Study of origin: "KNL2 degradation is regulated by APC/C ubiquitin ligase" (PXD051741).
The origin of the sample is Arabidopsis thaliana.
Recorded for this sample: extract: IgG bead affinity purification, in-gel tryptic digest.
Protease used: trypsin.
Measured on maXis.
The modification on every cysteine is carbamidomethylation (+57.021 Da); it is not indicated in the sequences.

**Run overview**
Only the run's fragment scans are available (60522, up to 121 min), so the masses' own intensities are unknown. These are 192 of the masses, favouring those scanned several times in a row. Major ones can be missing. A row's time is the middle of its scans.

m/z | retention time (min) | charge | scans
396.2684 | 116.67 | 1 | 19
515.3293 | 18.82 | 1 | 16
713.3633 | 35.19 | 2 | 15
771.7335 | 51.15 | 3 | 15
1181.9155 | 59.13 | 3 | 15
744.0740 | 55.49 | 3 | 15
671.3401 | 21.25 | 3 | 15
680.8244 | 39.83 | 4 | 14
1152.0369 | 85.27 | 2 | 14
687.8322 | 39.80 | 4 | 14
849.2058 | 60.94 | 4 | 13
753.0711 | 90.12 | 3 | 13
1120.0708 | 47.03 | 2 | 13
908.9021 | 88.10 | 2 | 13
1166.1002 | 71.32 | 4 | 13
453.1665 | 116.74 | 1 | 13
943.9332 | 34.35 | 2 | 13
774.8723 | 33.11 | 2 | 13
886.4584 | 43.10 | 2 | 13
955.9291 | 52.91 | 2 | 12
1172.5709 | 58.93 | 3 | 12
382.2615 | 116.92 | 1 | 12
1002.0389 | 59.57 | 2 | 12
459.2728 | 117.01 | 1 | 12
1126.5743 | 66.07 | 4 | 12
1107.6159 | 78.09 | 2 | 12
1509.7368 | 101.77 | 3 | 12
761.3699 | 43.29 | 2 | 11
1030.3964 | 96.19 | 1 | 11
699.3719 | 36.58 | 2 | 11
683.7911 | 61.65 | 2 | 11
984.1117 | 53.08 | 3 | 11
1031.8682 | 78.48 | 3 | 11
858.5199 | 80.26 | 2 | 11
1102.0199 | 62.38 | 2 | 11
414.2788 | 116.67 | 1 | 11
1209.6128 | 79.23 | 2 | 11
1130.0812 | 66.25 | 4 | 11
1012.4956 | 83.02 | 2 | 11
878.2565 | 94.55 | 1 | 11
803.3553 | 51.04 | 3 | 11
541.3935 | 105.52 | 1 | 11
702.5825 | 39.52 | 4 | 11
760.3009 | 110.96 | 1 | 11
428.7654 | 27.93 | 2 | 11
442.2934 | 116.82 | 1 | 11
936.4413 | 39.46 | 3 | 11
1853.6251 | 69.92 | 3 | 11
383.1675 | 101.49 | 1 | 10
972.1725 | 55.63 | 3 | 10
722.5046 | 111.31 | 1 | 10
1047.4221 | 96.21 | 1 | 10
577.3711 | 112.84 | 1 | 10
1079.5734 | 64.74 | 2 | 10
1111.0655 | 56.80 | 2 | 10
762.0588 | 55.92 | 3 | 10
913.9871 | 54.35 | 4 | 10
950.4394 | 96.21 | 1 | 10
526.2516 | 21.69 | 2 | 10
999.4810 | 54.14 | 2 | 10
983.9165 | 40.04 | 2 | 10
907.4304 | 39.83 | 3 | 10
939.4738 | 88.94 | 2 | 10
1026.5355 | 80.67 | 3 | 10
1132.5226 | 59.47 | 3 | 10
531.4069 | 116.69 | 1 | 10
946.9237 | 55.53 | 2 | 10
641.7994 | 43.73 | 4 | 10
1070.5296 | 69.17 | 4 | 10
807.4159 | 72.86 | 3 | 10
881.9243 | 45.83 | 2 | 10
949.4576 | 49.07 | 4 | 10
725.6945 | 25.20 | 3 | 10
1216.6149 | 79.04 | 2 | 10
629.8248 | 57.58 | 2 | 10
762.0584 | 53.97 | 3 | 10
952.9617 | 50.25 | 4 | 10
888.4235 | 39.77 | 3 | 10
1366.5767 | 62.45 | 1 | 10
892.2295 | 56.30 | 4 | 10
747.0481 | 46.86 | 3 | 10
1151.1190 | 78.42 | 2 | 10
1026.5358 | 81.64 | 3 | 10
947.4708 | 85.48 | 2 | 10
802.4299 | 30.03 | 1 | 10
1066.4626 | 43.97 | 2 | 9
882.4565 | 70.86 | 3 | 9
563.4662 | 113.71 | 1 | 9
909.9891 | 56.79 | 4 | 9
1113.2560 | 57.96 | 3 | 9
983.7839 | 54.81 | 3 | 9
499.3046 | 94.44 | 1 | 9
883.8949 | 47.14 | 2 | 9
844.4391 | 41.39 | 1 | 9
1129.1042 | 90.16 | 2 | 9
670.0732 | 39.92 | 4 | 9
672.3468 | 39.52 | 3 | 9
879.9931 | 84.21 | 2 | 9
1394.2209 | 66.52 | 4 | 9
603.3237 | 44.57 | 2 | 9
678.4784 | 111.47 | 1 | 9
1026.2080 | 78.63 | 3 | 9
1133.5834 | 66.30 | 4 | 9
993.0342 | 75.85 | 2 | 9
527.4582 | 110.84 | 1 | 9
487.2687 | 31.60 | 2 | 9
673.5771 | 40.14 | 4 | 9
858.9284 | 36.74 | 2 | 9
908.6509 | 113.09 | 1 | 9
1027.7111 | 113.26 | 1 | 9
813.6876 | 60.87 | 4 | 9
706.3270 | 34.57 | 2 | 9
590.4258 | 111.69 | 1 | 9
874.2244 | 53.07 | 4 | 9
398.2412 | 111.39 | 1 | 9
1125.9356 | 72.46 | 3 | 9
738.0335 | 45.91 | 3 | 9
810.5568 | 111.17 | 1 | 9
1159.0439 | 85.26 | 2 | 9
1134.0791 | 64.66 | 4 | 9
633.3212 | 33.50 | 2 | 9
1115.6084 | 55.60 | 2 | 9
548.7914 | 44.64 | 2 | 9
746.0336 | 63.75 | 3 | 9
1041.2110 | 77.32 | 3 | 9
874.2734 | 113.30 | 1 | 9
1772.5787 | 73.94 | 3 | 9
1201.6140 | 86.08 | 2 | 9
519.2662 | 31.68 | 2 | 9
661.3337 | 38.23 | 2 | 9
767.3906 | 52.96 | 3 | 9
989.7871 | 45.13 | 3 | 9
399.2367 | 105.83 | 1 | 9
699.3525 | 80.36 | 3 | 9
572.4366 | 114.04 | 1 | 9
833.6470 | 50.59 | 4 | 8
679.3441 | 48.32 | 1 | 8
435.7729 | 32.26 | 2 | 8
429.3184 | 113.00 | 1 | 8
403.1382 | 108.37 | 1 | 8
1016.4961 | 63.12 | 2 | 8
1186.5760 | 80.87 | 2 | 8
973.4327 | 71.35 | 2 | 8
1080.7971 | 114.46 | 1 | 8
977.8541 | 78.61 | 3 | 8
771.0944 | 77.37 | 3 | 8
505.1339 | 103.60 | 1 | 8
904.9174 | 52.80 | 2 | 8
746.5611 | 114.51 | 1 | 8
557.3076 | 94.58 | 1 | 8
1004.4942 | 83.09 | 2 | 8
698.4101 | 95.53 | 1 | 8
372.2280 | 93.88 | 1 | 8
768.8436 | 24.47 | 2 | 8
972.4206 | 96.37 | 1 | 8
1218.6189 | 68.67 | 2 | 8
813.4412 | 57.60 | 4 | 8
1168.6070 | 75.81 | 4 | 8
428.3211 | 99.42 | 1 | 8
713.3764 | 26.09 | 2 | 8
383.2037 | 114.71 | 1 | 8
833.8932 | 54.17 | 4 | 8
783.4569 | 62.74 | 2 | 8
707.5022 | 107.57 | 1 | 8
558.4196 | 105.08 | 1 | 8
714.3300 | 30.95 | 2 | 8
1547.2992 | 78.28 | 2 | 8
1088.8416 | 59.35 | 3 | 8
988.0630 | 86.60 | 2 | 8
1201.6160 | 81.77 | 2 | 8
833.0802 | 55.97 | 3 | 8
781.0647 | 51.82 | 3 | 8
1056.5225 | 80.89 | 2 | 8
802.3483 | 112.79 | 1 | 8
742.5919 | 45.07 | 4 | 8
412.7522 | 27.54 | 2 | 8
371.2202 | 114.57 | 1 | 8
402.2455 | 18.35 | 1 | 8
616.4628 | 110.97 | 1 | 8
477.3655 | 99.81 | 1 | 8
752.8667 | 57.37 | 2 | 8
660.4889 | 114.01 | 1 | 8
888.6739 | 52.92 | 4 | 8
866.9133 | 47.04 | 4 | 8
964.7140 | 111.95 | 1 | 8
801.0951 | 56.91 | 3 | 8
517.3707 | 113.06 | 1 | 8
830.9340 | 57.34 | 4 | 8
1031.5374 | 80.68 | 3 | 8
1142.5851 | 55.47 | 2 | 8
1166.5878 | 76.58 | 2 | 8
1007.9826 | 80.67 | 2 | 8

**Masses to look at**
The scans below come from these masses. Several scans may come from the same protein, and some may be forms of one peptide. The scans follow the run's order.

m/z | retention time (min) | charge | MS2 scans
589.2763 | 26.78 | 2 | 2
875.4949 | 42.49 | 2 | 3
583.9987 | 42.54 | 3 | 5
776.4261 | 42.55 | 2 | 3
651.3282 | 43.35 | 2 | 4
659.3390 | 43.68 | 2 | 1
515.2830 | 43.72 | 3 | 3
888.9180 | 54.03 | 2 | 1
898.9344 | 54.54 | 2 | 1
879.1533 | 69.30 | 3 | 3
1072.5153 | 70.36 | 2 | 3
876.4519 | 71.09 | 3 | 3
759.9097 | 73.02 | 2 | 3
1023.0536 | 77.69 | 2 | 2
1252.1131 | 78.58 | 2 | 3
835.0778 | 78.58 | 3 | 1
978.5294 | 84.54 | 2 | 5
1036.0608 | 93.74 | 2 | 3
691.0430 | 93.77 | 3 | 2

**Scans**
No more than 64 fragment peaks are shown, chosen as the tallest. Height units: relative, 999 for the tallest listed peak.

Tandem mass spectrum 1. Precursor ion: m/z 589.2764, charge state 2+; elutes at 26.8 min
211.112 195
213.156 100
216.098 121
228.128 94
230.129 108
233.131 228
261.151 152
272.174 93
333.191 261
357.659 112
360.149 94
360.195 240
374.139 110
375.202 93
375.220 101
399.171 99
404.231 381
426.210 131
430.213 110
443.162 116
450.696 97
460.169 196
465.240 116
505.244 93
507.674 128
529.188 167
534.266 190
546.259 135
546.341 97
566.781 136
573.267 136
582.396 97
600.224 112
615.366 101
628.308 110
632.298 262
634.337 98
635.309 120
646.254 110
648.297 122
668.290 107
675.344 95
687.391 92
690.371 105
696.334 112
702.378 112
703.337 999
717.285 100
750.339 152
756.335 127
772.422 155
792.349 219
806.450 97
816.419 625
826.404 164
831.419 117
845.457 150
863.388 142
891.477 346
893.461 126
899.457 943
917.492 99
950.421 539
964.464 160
Peak assignments: 333.191 y2, 404.231 y3, 648.297 y5, 792.349 y7, 863.388 y8, 950.421 y9
Call: NLSASGDEAWK
How sure: good, 90%

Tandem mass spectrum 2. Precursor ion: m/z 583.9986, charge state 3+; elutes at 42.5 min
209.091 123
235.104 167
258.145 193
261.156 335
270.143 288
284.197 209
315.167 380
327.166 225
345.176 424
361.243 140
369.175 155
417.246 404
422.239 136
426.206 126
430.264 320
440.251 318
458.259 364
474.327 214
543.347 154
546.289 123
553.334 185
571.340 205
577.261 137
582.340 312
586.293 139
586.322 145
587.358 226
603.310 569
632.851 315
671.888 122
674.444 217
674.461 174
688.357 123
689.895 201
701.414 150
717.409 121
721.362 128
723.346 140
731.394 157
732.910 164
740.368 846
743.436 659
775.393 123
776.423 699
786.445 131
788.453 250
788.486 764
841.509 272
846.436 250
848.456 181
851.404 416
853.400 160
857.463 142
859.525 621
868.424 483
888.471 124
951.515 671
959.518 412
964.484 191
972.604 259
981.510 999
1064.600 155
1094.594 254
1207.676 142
Peak assignments: 261.156 y2, 417.246 y4, 546.289 y5, 603.310 y6, 740.368 y7, 868.424 y8, 981.510 y9, 1094.594 y10, 1207.676 y11, 632.851 y12²⁺, 732.910 y14²⁺, 776.423 y15²⁺, 723.346 y7-NH3, 851.404 y8-NH3, 426.206 y8-NH3²⁺, 964.484 y9-NH3, 258.145 int SLG, 284.197 int LGL, 345.176 int SSLG
Call: VVSSLGLILQHGEGVNK
How sure: firm, 99%

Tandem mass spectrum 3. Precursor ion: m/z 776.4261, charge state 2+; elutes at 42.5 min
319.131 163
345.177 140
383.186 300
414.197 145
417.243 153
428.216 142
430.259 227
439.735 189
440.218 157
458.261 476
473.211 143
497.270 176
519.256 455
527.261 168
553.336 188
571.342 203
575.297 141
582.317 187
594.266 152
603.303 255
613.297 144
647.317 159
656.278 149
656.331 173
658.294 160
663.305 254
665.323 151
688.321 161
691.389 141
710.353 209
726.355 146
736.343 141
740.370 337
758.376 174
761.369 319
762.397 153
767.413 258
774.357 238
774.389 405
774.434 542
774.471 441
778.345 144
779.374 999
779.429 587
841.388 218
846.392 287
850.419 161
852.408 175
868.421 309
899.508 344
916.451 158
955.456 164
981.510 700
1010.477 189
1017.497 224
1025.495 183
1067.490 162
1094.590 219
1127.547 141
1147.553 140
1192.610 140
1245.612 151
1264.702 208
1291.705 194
Against scan 2, this peptide measures about 198.14 Da lighter. Shared peaks include scan 2's y4, y6, y7, y8, y9 and y10.
Peak assignments: 417.243 y4, 603.303 y6, 740.370 y7, 868.421 y8, 981.510 y9, 1094.590 y10, 1264.702 y12, 345.177 b4, 458.261 b5, 571.342 b6, 1192.610 b12, 1291.705 b13, 850.419 y8-H2O, 553.336 b6-H2O, 767.413 precursor-H2O²⁺
Call: SSLGLILQHGEGVNK
How sure: firm, 99%

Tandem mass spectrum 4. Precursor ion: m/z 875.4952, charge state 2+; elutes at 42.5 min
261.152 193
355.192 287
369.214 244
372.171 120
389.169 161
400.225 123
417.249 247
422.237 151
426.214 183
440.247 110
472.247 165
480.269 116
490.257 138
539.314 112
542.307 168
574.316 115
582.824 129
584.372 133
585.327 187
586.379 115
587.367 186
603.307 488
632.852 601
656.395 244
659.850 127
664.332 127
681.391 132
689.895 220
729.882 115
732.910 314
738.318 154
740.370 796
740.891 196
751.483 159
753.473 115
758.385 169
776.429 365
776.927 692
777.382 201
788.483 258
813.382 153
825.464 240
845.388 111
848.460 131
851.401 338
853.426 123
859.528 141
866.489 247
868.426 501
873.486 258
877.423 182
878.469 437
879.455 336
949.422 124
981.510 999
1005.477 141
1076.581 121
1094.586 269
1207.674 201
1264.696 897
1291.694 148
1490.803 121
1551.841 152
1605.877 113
The same neutral mass as scan 2, at another charge and at about the same time. Shared peaks include scan 2's y7, y8, y9, y10, y11, y12²⁺, y14²⁺ and y15²⁺.
Peak assignments: 261.152 y2, 417.249 y4, 603.307 y6, 740.370 y7, 868.426 y8, 981.510 y9, 1094.586 y10, 1207.674 y11, 1264.696 y12, 632.852 y12²⁺, 732.910 y14²⁺, 1551.841 y15, 776.429 y15²⁺, 656.395 b7, 851.401 y8-NH3, 1076.581 y10-H2O, 355.192 b4-H2O, 866.489 precursor-H2O²⁺
Call: VVSSLGLILQHGEGVNK
How sure: firm, 99%

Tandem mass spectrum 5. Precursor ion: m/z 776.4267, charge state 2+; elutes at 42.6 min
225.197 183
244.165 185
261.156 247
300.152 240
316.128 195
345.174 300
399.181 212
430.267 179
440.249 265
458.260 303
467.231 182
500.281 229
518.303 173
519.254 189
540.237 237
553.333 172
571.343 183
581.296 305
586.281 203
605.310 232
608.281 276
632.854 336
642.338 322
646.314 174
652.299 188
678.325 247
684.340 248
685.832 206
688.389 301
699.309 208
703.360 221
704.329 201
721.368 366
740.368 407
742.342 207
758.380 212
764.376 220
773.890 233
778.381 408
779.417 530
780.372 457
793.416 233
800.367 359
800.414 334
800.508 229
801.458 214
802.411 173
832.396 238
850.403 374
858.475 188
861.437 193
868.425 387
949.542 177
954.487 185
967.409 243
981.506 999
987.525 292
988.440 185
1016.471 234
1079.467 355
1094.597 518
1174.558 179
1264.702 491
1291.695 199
Same precursor as scan 3 and at about the same time. The peaks in common include that scan's b5, b6, b13, y7, y8, y9, y10 and y12.
Peak assignments: 261.156 y2, 740.368 y7, 868.425 y8, 981.506 y9, 1094.597 y10, 1264.702 y12, 632.854 y12²⁺, 345.174 b4, 458.260 b5, 571.343 b6, 949.542 b9, 1291.695 b13, 586.281 y6-NH3, 850.403 y8-H2O, 440.249 b5-H2O, 553.333 b6-H2O, 430.267 a5
Call: SSLGLILQHGEGVNK
How sure: firm, 99%

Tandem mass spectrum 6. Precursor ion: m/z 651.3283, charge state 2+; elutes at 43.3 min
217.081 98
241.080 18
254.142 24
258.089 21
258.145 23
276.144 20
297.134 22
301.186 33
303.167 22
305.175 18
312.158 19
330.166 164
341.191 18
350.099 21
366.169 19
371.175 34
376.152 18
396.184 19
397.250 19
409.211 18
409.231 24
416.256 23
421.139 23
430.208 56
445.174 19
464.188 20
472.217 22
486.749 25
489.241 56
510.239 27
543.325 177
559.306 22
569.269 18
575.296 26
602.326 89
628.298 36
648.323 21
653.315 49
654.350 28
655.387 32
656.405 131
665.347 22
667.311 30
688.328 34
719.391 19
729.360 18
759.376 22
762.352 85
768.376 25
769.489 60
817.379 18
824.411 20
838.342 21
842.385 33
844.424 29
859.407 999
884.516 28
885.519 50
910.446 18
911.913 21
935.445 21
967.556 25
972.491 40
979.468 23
Peak assignments: 489.241 y5, 602.326 y6, 762.352 y7, 859.407 y8, 430.208 y8²⁺, 972.491 y9, 486.749 y9²⁺, 217.081 b2, 330.166 b3, 472.217 y5-NH3, 842.385 y8-NH3, 312.158 b3-H2O, 258.089 int PC, 371.175 int LPC
Call: SELLPCLGAADR
How sure: firm, 99%

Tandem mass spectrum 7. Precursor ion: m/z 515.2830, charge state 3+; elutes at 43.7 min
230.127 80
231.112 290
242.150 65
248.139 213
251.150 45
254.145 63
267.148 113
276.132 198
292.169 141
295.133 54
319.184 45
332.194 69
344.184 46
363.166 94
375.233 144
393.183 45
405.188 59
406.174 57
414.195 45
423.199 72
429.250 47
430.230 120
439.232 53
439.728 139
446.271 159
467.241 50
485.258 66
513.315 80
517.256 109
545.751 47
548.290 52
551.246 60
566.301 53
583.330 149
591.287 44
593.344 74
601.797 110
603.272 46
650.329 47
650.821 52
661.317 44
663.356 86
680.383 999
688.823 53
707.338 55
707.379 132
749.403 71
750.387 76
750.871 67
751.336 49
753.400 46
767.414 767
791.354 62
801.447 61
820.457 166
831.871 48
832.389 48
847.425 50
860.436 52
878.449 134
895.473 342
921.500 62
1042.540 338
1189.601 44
Peak assignments: 375.233 y3, 446.271 y4, 583.330 y5, 292.169 y5²⁺, 680.383 y6, 767.414 y7, 895.473 y8, 1042.540 y9, 1189.601 y10, 566.301 y5-NH3, 663.356 y6-NH3, 749.403 y7-H2O, 750.387 y7-NH3, 878.449 y8-NH3, 439.232 y8-H2O²⁺, 439.728 y8-NH3²⁺, 650.329 y11-H2O²⁺, 650.821 y11-NH3²⁺, 242.150 int LQ, 248.139 int QF-CO, 276.132 int QF, 363.166 int FQS, 423.199 int QFF
Call: LLQFFQSPHASLR
How sure: firm, 99%

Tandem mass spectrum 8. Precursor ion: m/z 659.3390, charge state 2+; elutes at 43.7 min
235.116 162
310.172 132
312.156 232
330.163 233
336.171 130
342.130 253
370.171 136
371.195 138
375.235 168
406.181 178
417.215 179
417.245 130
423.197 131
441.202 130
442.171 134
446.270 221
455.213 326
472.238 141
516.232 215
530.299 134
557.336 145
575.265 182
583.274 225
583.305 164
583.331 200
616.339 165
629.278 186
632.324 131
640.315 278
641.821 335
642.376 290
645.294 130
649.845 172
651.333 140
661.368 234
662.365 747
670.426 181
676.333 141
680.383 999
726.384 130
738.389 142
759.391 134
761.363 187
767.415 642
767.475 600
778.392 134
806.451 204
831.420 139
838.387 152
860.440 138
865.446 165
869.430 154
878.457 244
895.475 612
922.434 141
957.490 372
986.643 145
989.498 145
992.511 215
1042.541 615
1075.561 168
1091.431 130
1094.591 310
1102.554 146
Relative to scan 7, this peptide measures about 226.16 Da lighter. The peaks in common include scan 7's y3, y4, y5, y6, y7, y8 and y9.
Peak assignments: 375.235 y3, 446.270 y4, 583.331 y5, 680.383 y6, 767.415 y7, 895.475 y8, 1042.541 y9, 662.365 y6-H2O
Call: QFFQSPHASLR
How sure: firm, 99%

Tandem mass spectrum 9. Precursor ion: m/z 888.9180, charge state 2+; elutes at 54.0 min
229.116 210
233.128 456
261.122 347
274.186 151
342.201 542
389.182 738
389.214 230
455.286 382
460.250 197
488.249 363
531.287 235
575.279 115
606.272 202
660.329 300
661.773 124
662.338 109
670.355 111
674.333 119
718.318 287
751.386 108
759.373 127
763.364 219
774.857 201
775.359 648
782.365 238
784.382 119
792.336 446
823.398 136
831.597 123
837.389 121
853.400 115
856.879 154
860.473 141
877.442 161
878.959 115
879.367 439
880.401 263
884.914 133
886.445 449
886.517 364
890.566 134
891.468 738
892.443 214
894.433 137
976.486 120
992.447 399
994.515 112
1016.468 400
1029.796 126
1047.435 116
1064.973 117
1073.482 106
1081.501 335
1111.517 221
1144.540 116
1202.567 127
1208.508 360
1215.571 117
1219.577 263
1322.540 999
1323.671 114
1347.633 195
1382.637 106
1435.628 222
Peak assignments: 274.186 y2, 389.214 y3, 460.250 y4, 531.287 y5, 660.329 y6, 775.359 y7, 1208.508 y10, 1322.540 y11, 661.773 y11²⁺, 1435.628 y12, 718.318 y12²⁺, 774.857 y13²⁺, 229.116 b2, 342.201 b3, 455.286 b4, 880.401 precursor-NH3²⁺
Call: DLLLNCCIDEAADVR
How sure: firm, 99%
Looks chimeric with: GVNPDEAVAYGAAVQGGILSGEGGDETK (3+), giving 606.272 y6, 782.365 b8, 792.336 y8, 853.400 b9, 879.367 y9, 992.447 y10, 1016.468 b10, 1073.482 b11, 1219.577 y13, 1347.633 y14

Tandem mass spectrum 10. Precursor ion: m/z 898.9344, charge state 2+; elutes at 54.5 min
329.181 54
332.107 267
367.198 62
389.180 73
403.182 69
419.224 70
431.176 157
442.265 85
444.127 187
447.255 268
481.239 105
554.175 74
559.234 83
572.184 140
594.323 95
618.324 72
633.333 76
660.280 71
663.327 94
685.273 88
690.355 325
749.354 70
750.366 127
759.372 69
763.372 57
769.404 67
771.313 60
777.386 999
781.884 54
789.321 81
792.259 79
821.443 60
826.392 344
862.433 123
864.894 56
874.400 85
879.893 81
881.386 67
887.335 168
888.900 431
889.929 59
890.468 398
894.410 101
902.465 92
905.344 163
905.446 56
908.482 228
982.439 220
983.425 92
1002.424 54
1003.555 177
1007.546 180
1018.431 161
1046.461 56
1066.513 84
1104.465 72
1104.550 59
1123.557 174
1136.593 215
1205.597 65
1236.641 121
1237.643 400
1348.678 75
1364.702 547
Peak assignments: 367.198 y3, 481.239 y4, 594.323 y5, 821.443 y7, 908.482 y8, 1007.546 y9, 1136.593 y10, 1237.643 y11, 332.107 b3, 431.176 b4, 559.234 b5, 660.280 b6, 789.321 b7, 890.468 y8-H2O, 1348.678 y12-NH3, 781.884 y14-NH3²⁺, 771.313 b7-H2O, 403.182 a4, 889.929 precursor-NH3²⁺, 329.181 int VQT
Call: SEDVQTEVSQVLNGYK at M+1
How sure: good, 90%

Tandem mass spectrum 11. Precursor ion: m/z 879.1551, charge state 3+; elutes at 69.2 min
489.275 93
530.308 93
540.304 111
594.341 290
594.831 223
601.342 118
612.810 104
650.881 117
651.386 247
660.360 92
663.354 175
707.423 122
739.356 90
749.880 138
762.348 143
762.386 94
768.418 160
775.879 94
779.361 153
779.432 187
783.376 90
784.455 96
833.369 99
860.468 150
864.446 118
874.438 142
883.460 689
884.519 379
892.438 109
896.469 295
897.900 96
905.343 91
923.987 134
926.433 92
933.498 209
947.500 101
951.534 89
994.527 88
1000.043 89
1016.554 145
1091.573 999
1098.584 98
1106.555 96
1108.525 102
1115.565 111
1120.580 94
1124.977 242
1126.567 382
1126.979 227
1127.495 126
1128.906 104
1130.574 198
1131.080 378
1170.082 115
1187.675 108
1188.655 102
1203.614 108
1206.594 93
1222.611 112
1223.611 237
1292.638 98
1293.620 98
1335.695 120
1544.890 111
Peak assignments: 739.356 y6, 994.527 y9, 1091.573 y10, 1222.611 y11, 1335.695 y12, 1187.675 b11, 594.341 b11²⁺, 650.881 b12²⁺, 707.423 b13²⁺, 1544.890 b14
Call: KLALGSVNQYIIIMPAALYNSLDK
How sure: good, 90%

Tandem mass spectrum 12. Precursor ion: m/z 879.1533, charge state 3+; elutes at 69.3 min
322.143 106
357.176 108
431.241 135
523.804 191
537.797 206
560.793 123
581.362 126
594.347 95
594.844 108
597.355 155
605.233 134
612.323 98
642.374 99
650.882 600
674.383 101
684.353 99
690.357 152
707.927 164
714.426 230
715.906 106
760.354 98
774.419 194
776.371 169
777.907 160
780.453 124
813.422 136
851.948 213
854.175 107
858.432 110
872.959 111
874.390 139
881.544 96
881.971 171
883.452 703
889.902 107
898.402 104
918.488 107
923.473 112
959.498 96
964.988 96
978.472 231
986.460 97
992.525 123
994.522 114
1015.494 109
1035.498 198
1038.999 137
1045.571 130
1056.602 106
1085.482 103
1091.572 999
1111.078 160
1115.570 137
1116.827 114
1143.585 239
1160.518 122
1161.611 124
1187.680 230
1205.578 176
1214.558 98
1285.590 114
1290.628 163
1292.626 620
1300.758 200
Same precursor as scan 11 and at about the same time. Shared peaks include scan 11's b11, b11²⁺, b12²⁺, y9 and y10.
Peak assignments: 923.473 y8, 994.522 y9, 1091.572 y10, 537.797 b10²⁺, 1187.680 b11, 594.347 b11²⁺, 1300.758 b12, 650.882 b12²⁺, 1205.578 y11-NH3, 918.488 y16-NH3²⁺, 1056.602 b10-H2O, 642.374 b12-NH3²⁺, 594.844 b11²⁺+i
Call: KLALGSVNQYIIIMPAALYNSLDK
How sure: good, 90%

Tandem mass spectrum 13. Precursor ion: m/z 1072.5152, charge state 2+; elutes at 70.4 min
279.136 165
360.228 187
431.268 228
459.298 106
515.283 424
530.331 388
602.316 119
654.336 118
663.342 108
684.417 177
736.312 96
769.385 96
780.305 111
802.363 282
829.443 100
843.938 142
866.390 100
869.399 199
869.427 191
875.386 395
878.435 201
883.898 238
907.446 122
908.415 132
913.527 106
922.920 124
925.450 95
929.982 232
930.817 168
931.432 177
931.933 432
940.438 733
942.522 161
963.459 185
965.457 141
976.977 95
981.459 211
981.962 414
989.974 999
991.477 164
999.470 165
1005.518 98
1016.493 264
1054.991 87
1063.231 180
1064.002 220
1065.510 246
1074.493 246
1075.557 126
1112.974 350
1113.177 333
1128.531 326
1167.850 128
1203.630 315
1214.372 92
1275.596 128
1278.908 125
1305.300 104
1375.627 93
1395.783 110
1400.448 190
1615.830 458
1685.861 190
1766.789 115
Peak assignments: 769.385 y6, 1128.531 y9, 1275.596 y10, 654.336 b5, 869.427 b7, 1016.493 b8, 1375.627 b11, 802.363 b13²⁺, 1766.789 b14, 883.898 b14²⁺, 940.438 b15²⁺, 989.974 b16²⁺, 360.228 y3-H2O, 999.470 b8-NH3, 875.386 b14-NH3²⁺, 931.432 b15-H2O²⁺, 931.933 b15-NH3²⁺, 981.459 b16-NH3²⁺, 1064.002 precursor-NH3²⁺, 981.962 b16-NH3²⁺+i
Call: QLQHFSQFPDFNNYLVF
How sure: firm, 99%

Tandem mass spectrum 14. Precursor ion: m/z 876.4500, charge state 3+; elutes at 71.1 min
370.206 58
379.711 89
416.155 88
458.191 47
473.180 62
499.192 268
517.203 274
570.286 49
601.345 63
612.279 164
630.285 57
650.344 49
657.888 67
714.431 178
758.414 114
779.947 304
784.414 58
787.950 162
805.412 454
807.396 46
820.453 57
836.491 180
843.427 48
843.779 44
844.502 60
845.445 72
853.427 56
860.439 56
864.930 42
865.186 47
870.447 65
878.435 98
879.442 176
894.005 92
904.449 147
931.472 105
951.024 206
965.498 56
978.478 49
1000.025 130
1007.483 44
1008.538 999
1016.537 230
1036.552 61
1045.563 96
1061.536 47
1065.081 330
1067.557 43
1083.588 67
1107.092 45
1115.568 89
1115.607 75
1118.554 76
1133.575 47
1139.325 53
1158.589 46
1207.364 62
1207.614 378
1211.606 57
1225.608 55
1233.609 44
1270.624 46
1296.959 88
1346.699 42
Peak assignments: 965.498 y16²⁺, 1115.568 y20²⁺, 1207.614 y22²⁺, 805.412 y22³⁺, 843.427 y23³⁺, 807.396 y13-NH3²⁺, 1000.025 y17-H2O²⁺, 870.447 precursor-H2O³⁺
Call: VNPSGGVSSLVFICQAIASWHEIR
How sure: tentative, 60%

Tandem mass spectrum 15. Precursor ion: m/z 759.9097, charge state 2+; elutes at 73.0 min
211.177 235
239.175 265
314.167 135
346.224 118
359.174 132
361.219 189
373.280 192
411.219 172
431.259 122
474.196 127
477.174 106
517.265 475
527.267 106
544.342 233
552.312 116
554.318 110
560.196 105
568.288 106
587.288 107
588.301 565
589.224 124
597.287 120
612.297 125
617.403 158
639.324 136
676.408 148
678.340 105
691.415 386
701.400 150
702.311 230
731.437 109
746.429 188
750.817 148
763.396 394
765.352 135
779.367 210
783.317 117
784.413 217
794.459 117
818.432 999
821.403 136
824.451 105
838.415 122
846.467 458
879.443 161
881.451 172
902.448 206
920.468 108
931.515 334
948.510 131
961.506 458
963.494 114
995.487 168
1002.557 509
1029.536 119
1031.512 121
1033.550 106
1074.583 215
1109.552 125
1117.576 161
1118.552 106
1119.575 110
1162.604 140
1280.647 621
Peak assignments: 361.219 y3, 818.432 y8, 931.515 y9, 1002.557 y10, 1117.576 y11, 1280.647 y12, 239.175 b2, 517.265 b4, 588.301 b5, 211.177 a2
Call: [Delta:H(2)C(2)]-IVYDAIGTLADSVR
How sure: tentative, 40%

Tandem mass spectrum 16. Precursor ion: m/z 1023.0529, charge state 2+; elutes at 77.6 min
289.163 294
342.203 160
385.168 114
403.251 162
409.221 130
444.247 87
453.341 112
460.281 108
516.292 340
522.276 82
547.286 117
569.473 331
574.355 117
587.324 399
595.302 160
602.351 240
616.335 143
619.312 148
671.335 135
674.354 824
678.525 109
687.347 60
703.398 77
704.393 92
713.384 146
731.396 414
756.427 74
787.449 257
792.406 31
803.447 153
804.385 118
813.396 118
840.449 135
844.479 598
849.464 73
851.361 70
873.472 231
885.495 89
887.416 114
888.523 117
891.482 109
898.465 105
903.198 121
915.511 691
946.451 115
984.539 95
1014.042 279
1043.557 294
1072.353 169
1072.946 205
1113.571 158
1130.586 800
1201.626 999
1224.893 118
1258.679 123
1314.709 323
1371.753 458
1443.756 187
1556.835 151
Peak assignments: 289.163 y2, 516.292 y4, 587.324 y5, 674.354 y6, 787.449 y7, 1043.557 y9, 522.276 y9²⁺, 1130.586 y10, 1201.626 y11, 1314.709 y12, 1443.756 y13, 1556.835 y14, 342.203 b3, 602.351 b5, 731.396 b6, 844.479 b7, 915.511 b8, 1258.679 b11, 1371.753 b12, 898.465 y8-NH3, 713.384 b6-H2O, 984.539 b9-H2O, 1113.571 b10-NH3, 574.355 a5, 703.398 a6, 1014.042 precursor-H2O²⁺
Call: LLDFLEIASQQLSANLNR
How sure: firm, 99%

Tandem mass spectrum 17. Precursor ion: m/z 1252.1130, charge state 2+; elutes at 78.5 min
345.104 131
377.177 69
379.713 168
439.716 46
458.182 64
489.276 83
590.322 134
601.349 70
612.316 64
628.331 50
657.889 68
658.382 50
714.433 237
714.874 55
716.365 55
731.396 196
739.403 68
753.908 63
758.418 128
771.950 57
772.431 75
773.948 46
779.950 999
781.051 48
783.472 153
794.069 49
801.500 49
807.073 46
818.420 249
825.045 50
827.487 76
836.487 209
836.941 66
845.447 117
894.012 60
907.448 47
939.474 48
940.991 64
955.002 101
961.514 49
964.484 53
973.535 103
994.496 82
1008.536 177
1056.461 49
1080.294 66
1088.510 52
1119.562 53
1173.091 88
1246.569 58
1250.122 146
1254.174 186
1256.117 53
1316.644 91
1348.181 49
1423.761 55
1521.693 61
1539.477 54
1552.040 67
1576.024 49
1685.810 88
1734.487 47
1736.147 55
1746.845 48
Peak assignments: 731.396 y7, 818.420 y8, 1316.644 y12, 1685.810 b15, 1056.461 b10-H2O
Call: DDGLAEICSLLEQQISPSSVVDK
How sure: tentative, 60%

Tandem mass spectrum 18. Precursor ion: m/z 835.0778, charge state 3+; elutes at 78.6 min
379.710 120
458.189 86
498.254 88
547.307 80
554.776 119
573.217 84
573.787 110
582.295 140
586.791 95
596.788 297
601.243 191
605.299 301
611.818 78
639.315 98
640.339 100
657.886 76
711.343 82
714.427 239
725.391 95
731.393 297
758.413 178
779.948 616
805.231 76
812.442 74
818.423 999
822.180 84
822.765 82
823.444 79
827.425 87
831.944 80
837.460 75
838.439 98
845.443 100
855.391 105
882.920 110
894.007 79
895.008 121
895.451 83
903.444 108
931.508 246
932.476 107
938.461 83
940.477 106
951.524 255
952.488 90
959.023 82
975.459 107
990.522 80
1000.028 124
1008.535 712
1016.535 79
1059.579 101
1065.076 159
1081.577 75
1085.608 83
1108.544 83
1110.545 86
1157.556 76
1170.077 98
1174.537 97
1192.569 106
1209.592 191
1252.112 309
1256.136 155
Peak assignments: 547.307 y5, 731.393 y7, 818.423 y8, 931.508 y9, 895.451 y16²⁺, 601.243 b6, 1252.112 precursor²⁺
Call: DDGLAEICSLLEQQISPSSVVDK
How sure: good, 90%

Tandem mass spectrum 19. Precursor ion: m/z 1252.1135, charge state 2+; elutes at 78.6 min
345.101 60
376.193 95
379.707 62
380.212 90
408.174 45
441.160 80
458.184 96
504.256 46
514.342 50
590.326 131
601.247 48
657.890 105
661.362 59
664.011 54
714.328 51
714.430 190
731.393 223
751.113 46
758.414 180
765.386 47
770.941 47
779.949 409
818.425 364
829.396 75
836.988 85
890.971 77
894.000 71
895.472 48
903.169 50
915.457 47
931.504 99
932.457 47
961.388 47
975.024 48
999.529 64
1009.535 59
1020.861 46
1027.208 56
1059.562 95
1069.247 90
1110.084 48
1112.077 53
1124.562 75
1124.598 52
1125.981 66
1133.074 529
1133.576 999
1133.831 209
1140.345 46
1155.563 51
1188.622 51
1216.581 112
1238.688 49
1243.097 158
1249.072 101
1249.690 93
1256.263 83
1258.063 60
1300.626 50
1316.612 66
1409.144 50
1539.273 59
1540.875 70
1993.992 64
Same neutral mass as scan 18, at another charge and at about the same time. Shared peaks include that scan's b6, y7, y8 and y9.
Peak assignments: 731.393 y7, 818.425 y8, 931.504 y9, 1059.562 y10, 601.247 b6, 714.328 b7, 961.388 b9, 1316.612 b12, 1243.097 precursor-H2O²⁺
Call: DDGLAEICSLLEQQISPSSVVDK
How sure: good, 90%

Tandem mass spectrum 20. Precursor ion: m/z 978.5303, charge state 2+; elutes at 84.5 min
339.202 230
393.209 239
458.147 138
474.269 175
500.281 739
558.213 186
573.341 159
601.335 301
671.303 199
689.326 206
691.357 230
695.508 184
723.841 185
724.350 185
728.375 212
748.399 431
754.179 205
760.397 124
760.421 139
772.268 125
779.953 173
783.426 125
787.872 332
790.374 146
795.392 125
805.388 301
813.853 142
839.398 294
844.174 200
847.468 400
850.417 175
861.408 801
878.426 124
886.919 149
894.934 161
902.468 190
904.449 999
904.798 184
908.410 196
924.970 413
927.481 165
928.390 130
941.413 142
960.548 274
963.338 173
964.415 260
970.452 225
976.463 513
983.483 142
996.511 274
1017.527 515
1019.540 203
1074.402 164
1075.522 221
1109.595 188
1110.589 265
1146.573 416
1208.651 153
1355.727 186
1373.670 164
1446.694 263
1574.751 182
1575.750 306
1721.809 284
Peak assignments: 500.281 y4, 996.511 y9, 1109.595 y10, 1208.651 y11, 1355.727 y12, 601.335 b5, 748.399 b6, 847.468 b7, 960.548 b8, 573.341 a5
Call: [Delta:H(2)C(2)]-YLQGLFVLANDPVPEVR
How sure: tentative, 40%

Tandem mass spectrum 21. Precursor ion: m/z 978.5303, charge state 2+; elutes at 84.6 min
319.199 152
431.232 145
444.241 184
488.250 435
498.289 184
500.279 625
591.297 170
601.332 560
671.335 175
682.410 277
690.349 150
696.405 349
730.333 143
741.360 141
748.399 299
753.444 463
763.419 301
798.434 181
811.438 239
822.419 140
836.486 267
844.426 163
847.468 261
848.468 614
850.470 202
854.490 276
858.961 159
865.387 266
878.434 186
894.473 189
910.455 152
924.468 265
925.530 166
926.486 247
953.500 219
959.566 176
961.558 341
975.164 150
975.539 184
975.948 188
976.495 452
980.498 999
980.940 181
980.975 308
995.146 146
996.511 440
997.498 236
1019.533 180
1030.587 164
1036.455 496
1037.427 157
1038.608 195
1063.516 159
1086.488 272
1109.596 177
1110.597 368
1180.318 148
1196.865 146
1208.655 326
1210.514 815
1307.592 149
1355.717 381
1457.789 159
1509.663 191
Peak assignments: 500.279 y4, 696.405 y6, 811.438 y7, 996.511 y9, 1109.596 y10, 1208.655 y11, 1355.717 y12, 763.419 y14²⁺, 431.232 b3, 488.250 b4, 601.332 b5, 748.399 b6, 847.468 b7
Call: [Delta:H(2)C(2)]-YLQGLFVLANDPVPEVR
How sure: good, 90%

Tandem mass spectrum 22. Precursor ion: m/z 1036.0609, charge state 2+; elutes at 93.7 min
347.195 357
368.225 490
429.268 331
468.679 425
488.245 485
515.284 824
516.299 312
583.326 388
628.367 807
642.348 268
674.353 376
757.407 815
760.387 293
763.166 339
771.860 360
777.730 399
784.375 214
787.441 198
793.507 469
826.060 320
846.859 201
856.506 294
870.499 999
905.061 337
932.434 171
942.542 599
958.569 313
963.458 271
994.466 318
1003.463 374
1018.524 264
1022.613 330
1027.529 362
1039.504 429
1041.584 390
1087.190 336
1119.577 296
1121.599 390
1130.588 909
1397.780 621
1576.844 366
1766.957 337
Relative to scan 16, this peptide measures about 26.02 Da heavier. Shared peaks include that scan's y4, y6, y7 and y10. Shifted by that mass: scan 16's b3 to 368.225, b5 to 628.367, b6 to 757.407, b7 to 870.499, b12 to 1397.780.
Peak assignments: 516.299 y4, 674.353 y6, 787.441 y7, 1130.588 y10, 368.225 b3, 515.284 b4, 628.367 b5, 757.407 b6, 870.499 b7, 1397.780 b12
Call: [Delta:H(2)C(2)]-LLDFLEIASQQLSANLNR
How sure: good, 90%

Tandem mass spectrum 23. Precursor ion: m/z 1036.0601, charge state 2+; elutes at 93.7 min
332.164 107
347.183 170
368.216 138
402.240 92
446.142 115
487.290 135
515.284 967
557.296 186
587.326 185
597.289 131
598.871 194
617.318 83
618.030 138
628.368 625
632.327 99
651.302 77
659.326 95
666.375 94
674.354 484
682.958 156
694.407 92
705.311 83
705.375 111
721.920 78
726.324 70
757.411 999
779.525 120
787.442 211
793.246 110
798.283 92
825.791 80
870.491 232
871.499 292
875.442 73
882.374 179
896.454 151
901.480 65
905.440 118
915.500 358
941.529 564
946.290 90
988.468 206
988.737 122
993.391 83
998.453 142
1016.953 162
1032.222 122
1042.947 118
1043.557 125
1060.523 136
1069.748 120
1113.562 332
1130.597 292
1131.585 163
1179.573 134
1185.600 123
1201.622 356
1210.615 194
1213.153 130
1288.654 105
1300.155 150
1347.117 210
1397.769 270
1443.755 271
The same precursor as scan 22 and at about the same time. Recurring here: scan 22's b4, b5, b6, b7, b12, y6, y7 and y10.
Peak assignments: 402.240 y3, 587.326 y5, 674.354 y6, 787.442 y7, 915.500 y8, 1043.557 y9, 1130.597 y10, 1201.622 y11, 1443.755 y13, 368.216 b3, 515.284 b4, 628.368 b5, 757.411 b6, 870.491 b7, 941.529 b8, 1397.769 b12, 1113.562 y10-NH3, 487.290 a4
Call: [Delta:H(2)C(2)]-LLDFLEIASQQLSANLNR
How sure: good, 90%

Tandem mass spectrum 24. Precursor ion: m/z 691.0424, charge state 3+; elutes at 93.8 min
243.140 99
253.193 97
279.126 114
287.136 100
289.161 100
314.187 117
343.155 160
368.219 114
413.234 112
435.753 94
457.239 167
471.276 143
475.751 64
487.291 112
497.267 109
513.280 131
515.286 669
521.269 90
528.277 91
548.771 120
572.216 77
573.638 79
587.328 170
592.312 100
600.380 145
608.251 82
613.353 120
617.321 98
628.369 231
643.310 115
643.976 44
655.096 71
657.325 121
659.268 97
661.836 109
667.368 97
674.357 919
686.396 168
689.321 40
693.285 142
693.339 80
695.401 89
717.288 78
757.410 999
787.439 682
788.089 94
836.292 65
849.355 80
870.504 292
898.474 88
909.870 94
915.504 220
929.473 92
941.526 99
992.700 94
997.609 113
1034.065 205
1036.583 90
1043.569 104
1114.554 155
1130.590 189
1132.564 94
The same neutral mass as scan 23, at another charge and at about the same time. Shared peaks include that scan's b7, b8, y5, y6, y7, y8, y9 and y10.
Peak assignments: 289.161 y2, 587.328 y5, 674.357 y6, 787.439 y7, 915.504 y8, 1043.569 y9, 1130.590 y10, 253.193 b2, 368.219 b3, 515.286 b4, 628.369 b5, 757.410 b6, 870.504 b7, 941.526 b8, 657.325 y6-NH3, 898.474 y8-NH3, 513.280 y9-H2O²⁺, 592.312 y11-H2O²⁺, 497.267 b4-H2O, 487.291 a4, 287.136 int ASQ, 457.239 int SQQL
Call: [Delta:H(2)C(2)]-LLDFLEIASQQLSANLNR
How sure: good, 85%

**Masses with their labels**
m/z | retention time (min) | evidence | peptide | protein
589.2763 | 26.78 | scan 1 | NLSASGDEAWK | TRN1
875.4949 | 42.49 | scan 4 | VVSSLGLILQHGEGVNK | TRN1
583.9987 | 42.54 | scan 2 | VVSSLGLILQHGEGVNK | TRN1
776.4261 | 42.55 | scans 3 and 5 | SSLGLILQHGEGVNK | TRN1
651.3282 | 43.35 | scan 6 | SELLPCLGAADR | TRN1
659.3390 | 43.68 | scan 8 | QFFQSPHASLR | TRN1
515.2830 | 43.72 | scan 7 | LLQFFQSPHASLR | TRN1
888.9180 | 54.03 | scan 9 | DLLLNCCIDEAADVR | TRN1
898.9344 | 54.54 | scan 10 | SEDVQTEVSQVLNGYK at M+1 | TRN1
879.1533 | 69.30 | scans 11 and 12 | KLALGSVNQYIIIMPAALYNSLDK | TRN1
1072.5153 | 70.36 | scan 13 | QLQHFSQFPDFNNYLVF | TRN1
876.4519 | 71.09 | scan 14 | VNPSGGVSSLVFICQAIASWHEIR (uncertain) | TRN1, if the peptide is right
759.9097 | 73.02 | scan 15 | [Delta:H(2)C(2)]-IVYDAIGTLADSVR (only a guess) | TRN1, if the peptide is right
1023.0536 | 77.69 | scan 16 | LLDFLEIASQQLSANLNR | TRN1
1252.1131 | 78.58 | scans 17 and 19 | DDGLAEICSLLEQQISPSSVVDK | TRN1
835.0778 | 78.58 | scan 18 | DDGLAEICSLLEQQISPSSVVDK | TRN1
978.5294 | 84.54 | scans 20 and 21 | [Delta:H(2)C(2)]-YLQGLFVLANDPVPEVR | TRN1
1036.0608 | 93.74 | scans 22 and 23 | [Delta:H(2)C(2)]-LLDFLEIASQQLSANLNR | TRN1
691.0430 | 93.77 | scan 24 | [Delta:H(2)C(2)]-LLDFLEIASQQLSANLNR | TRN1

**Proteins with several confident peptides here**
- Scans 1, 2, 3, 4, 5, 6, 7, 8, 9, 10, 11, 12, 13, 16, 18, 19, 21, 22, 23 and 24: 13 peptides of Transportin-1 (TRN1, Q8H0U4). These scans cover residues 12-34, 40-56, 97-108, 186-239, 398-408, 667-681, 703-720, 751-767 and 849-864 of its 891 residues. Scans 14, 15, 17 and 20 may belong here too.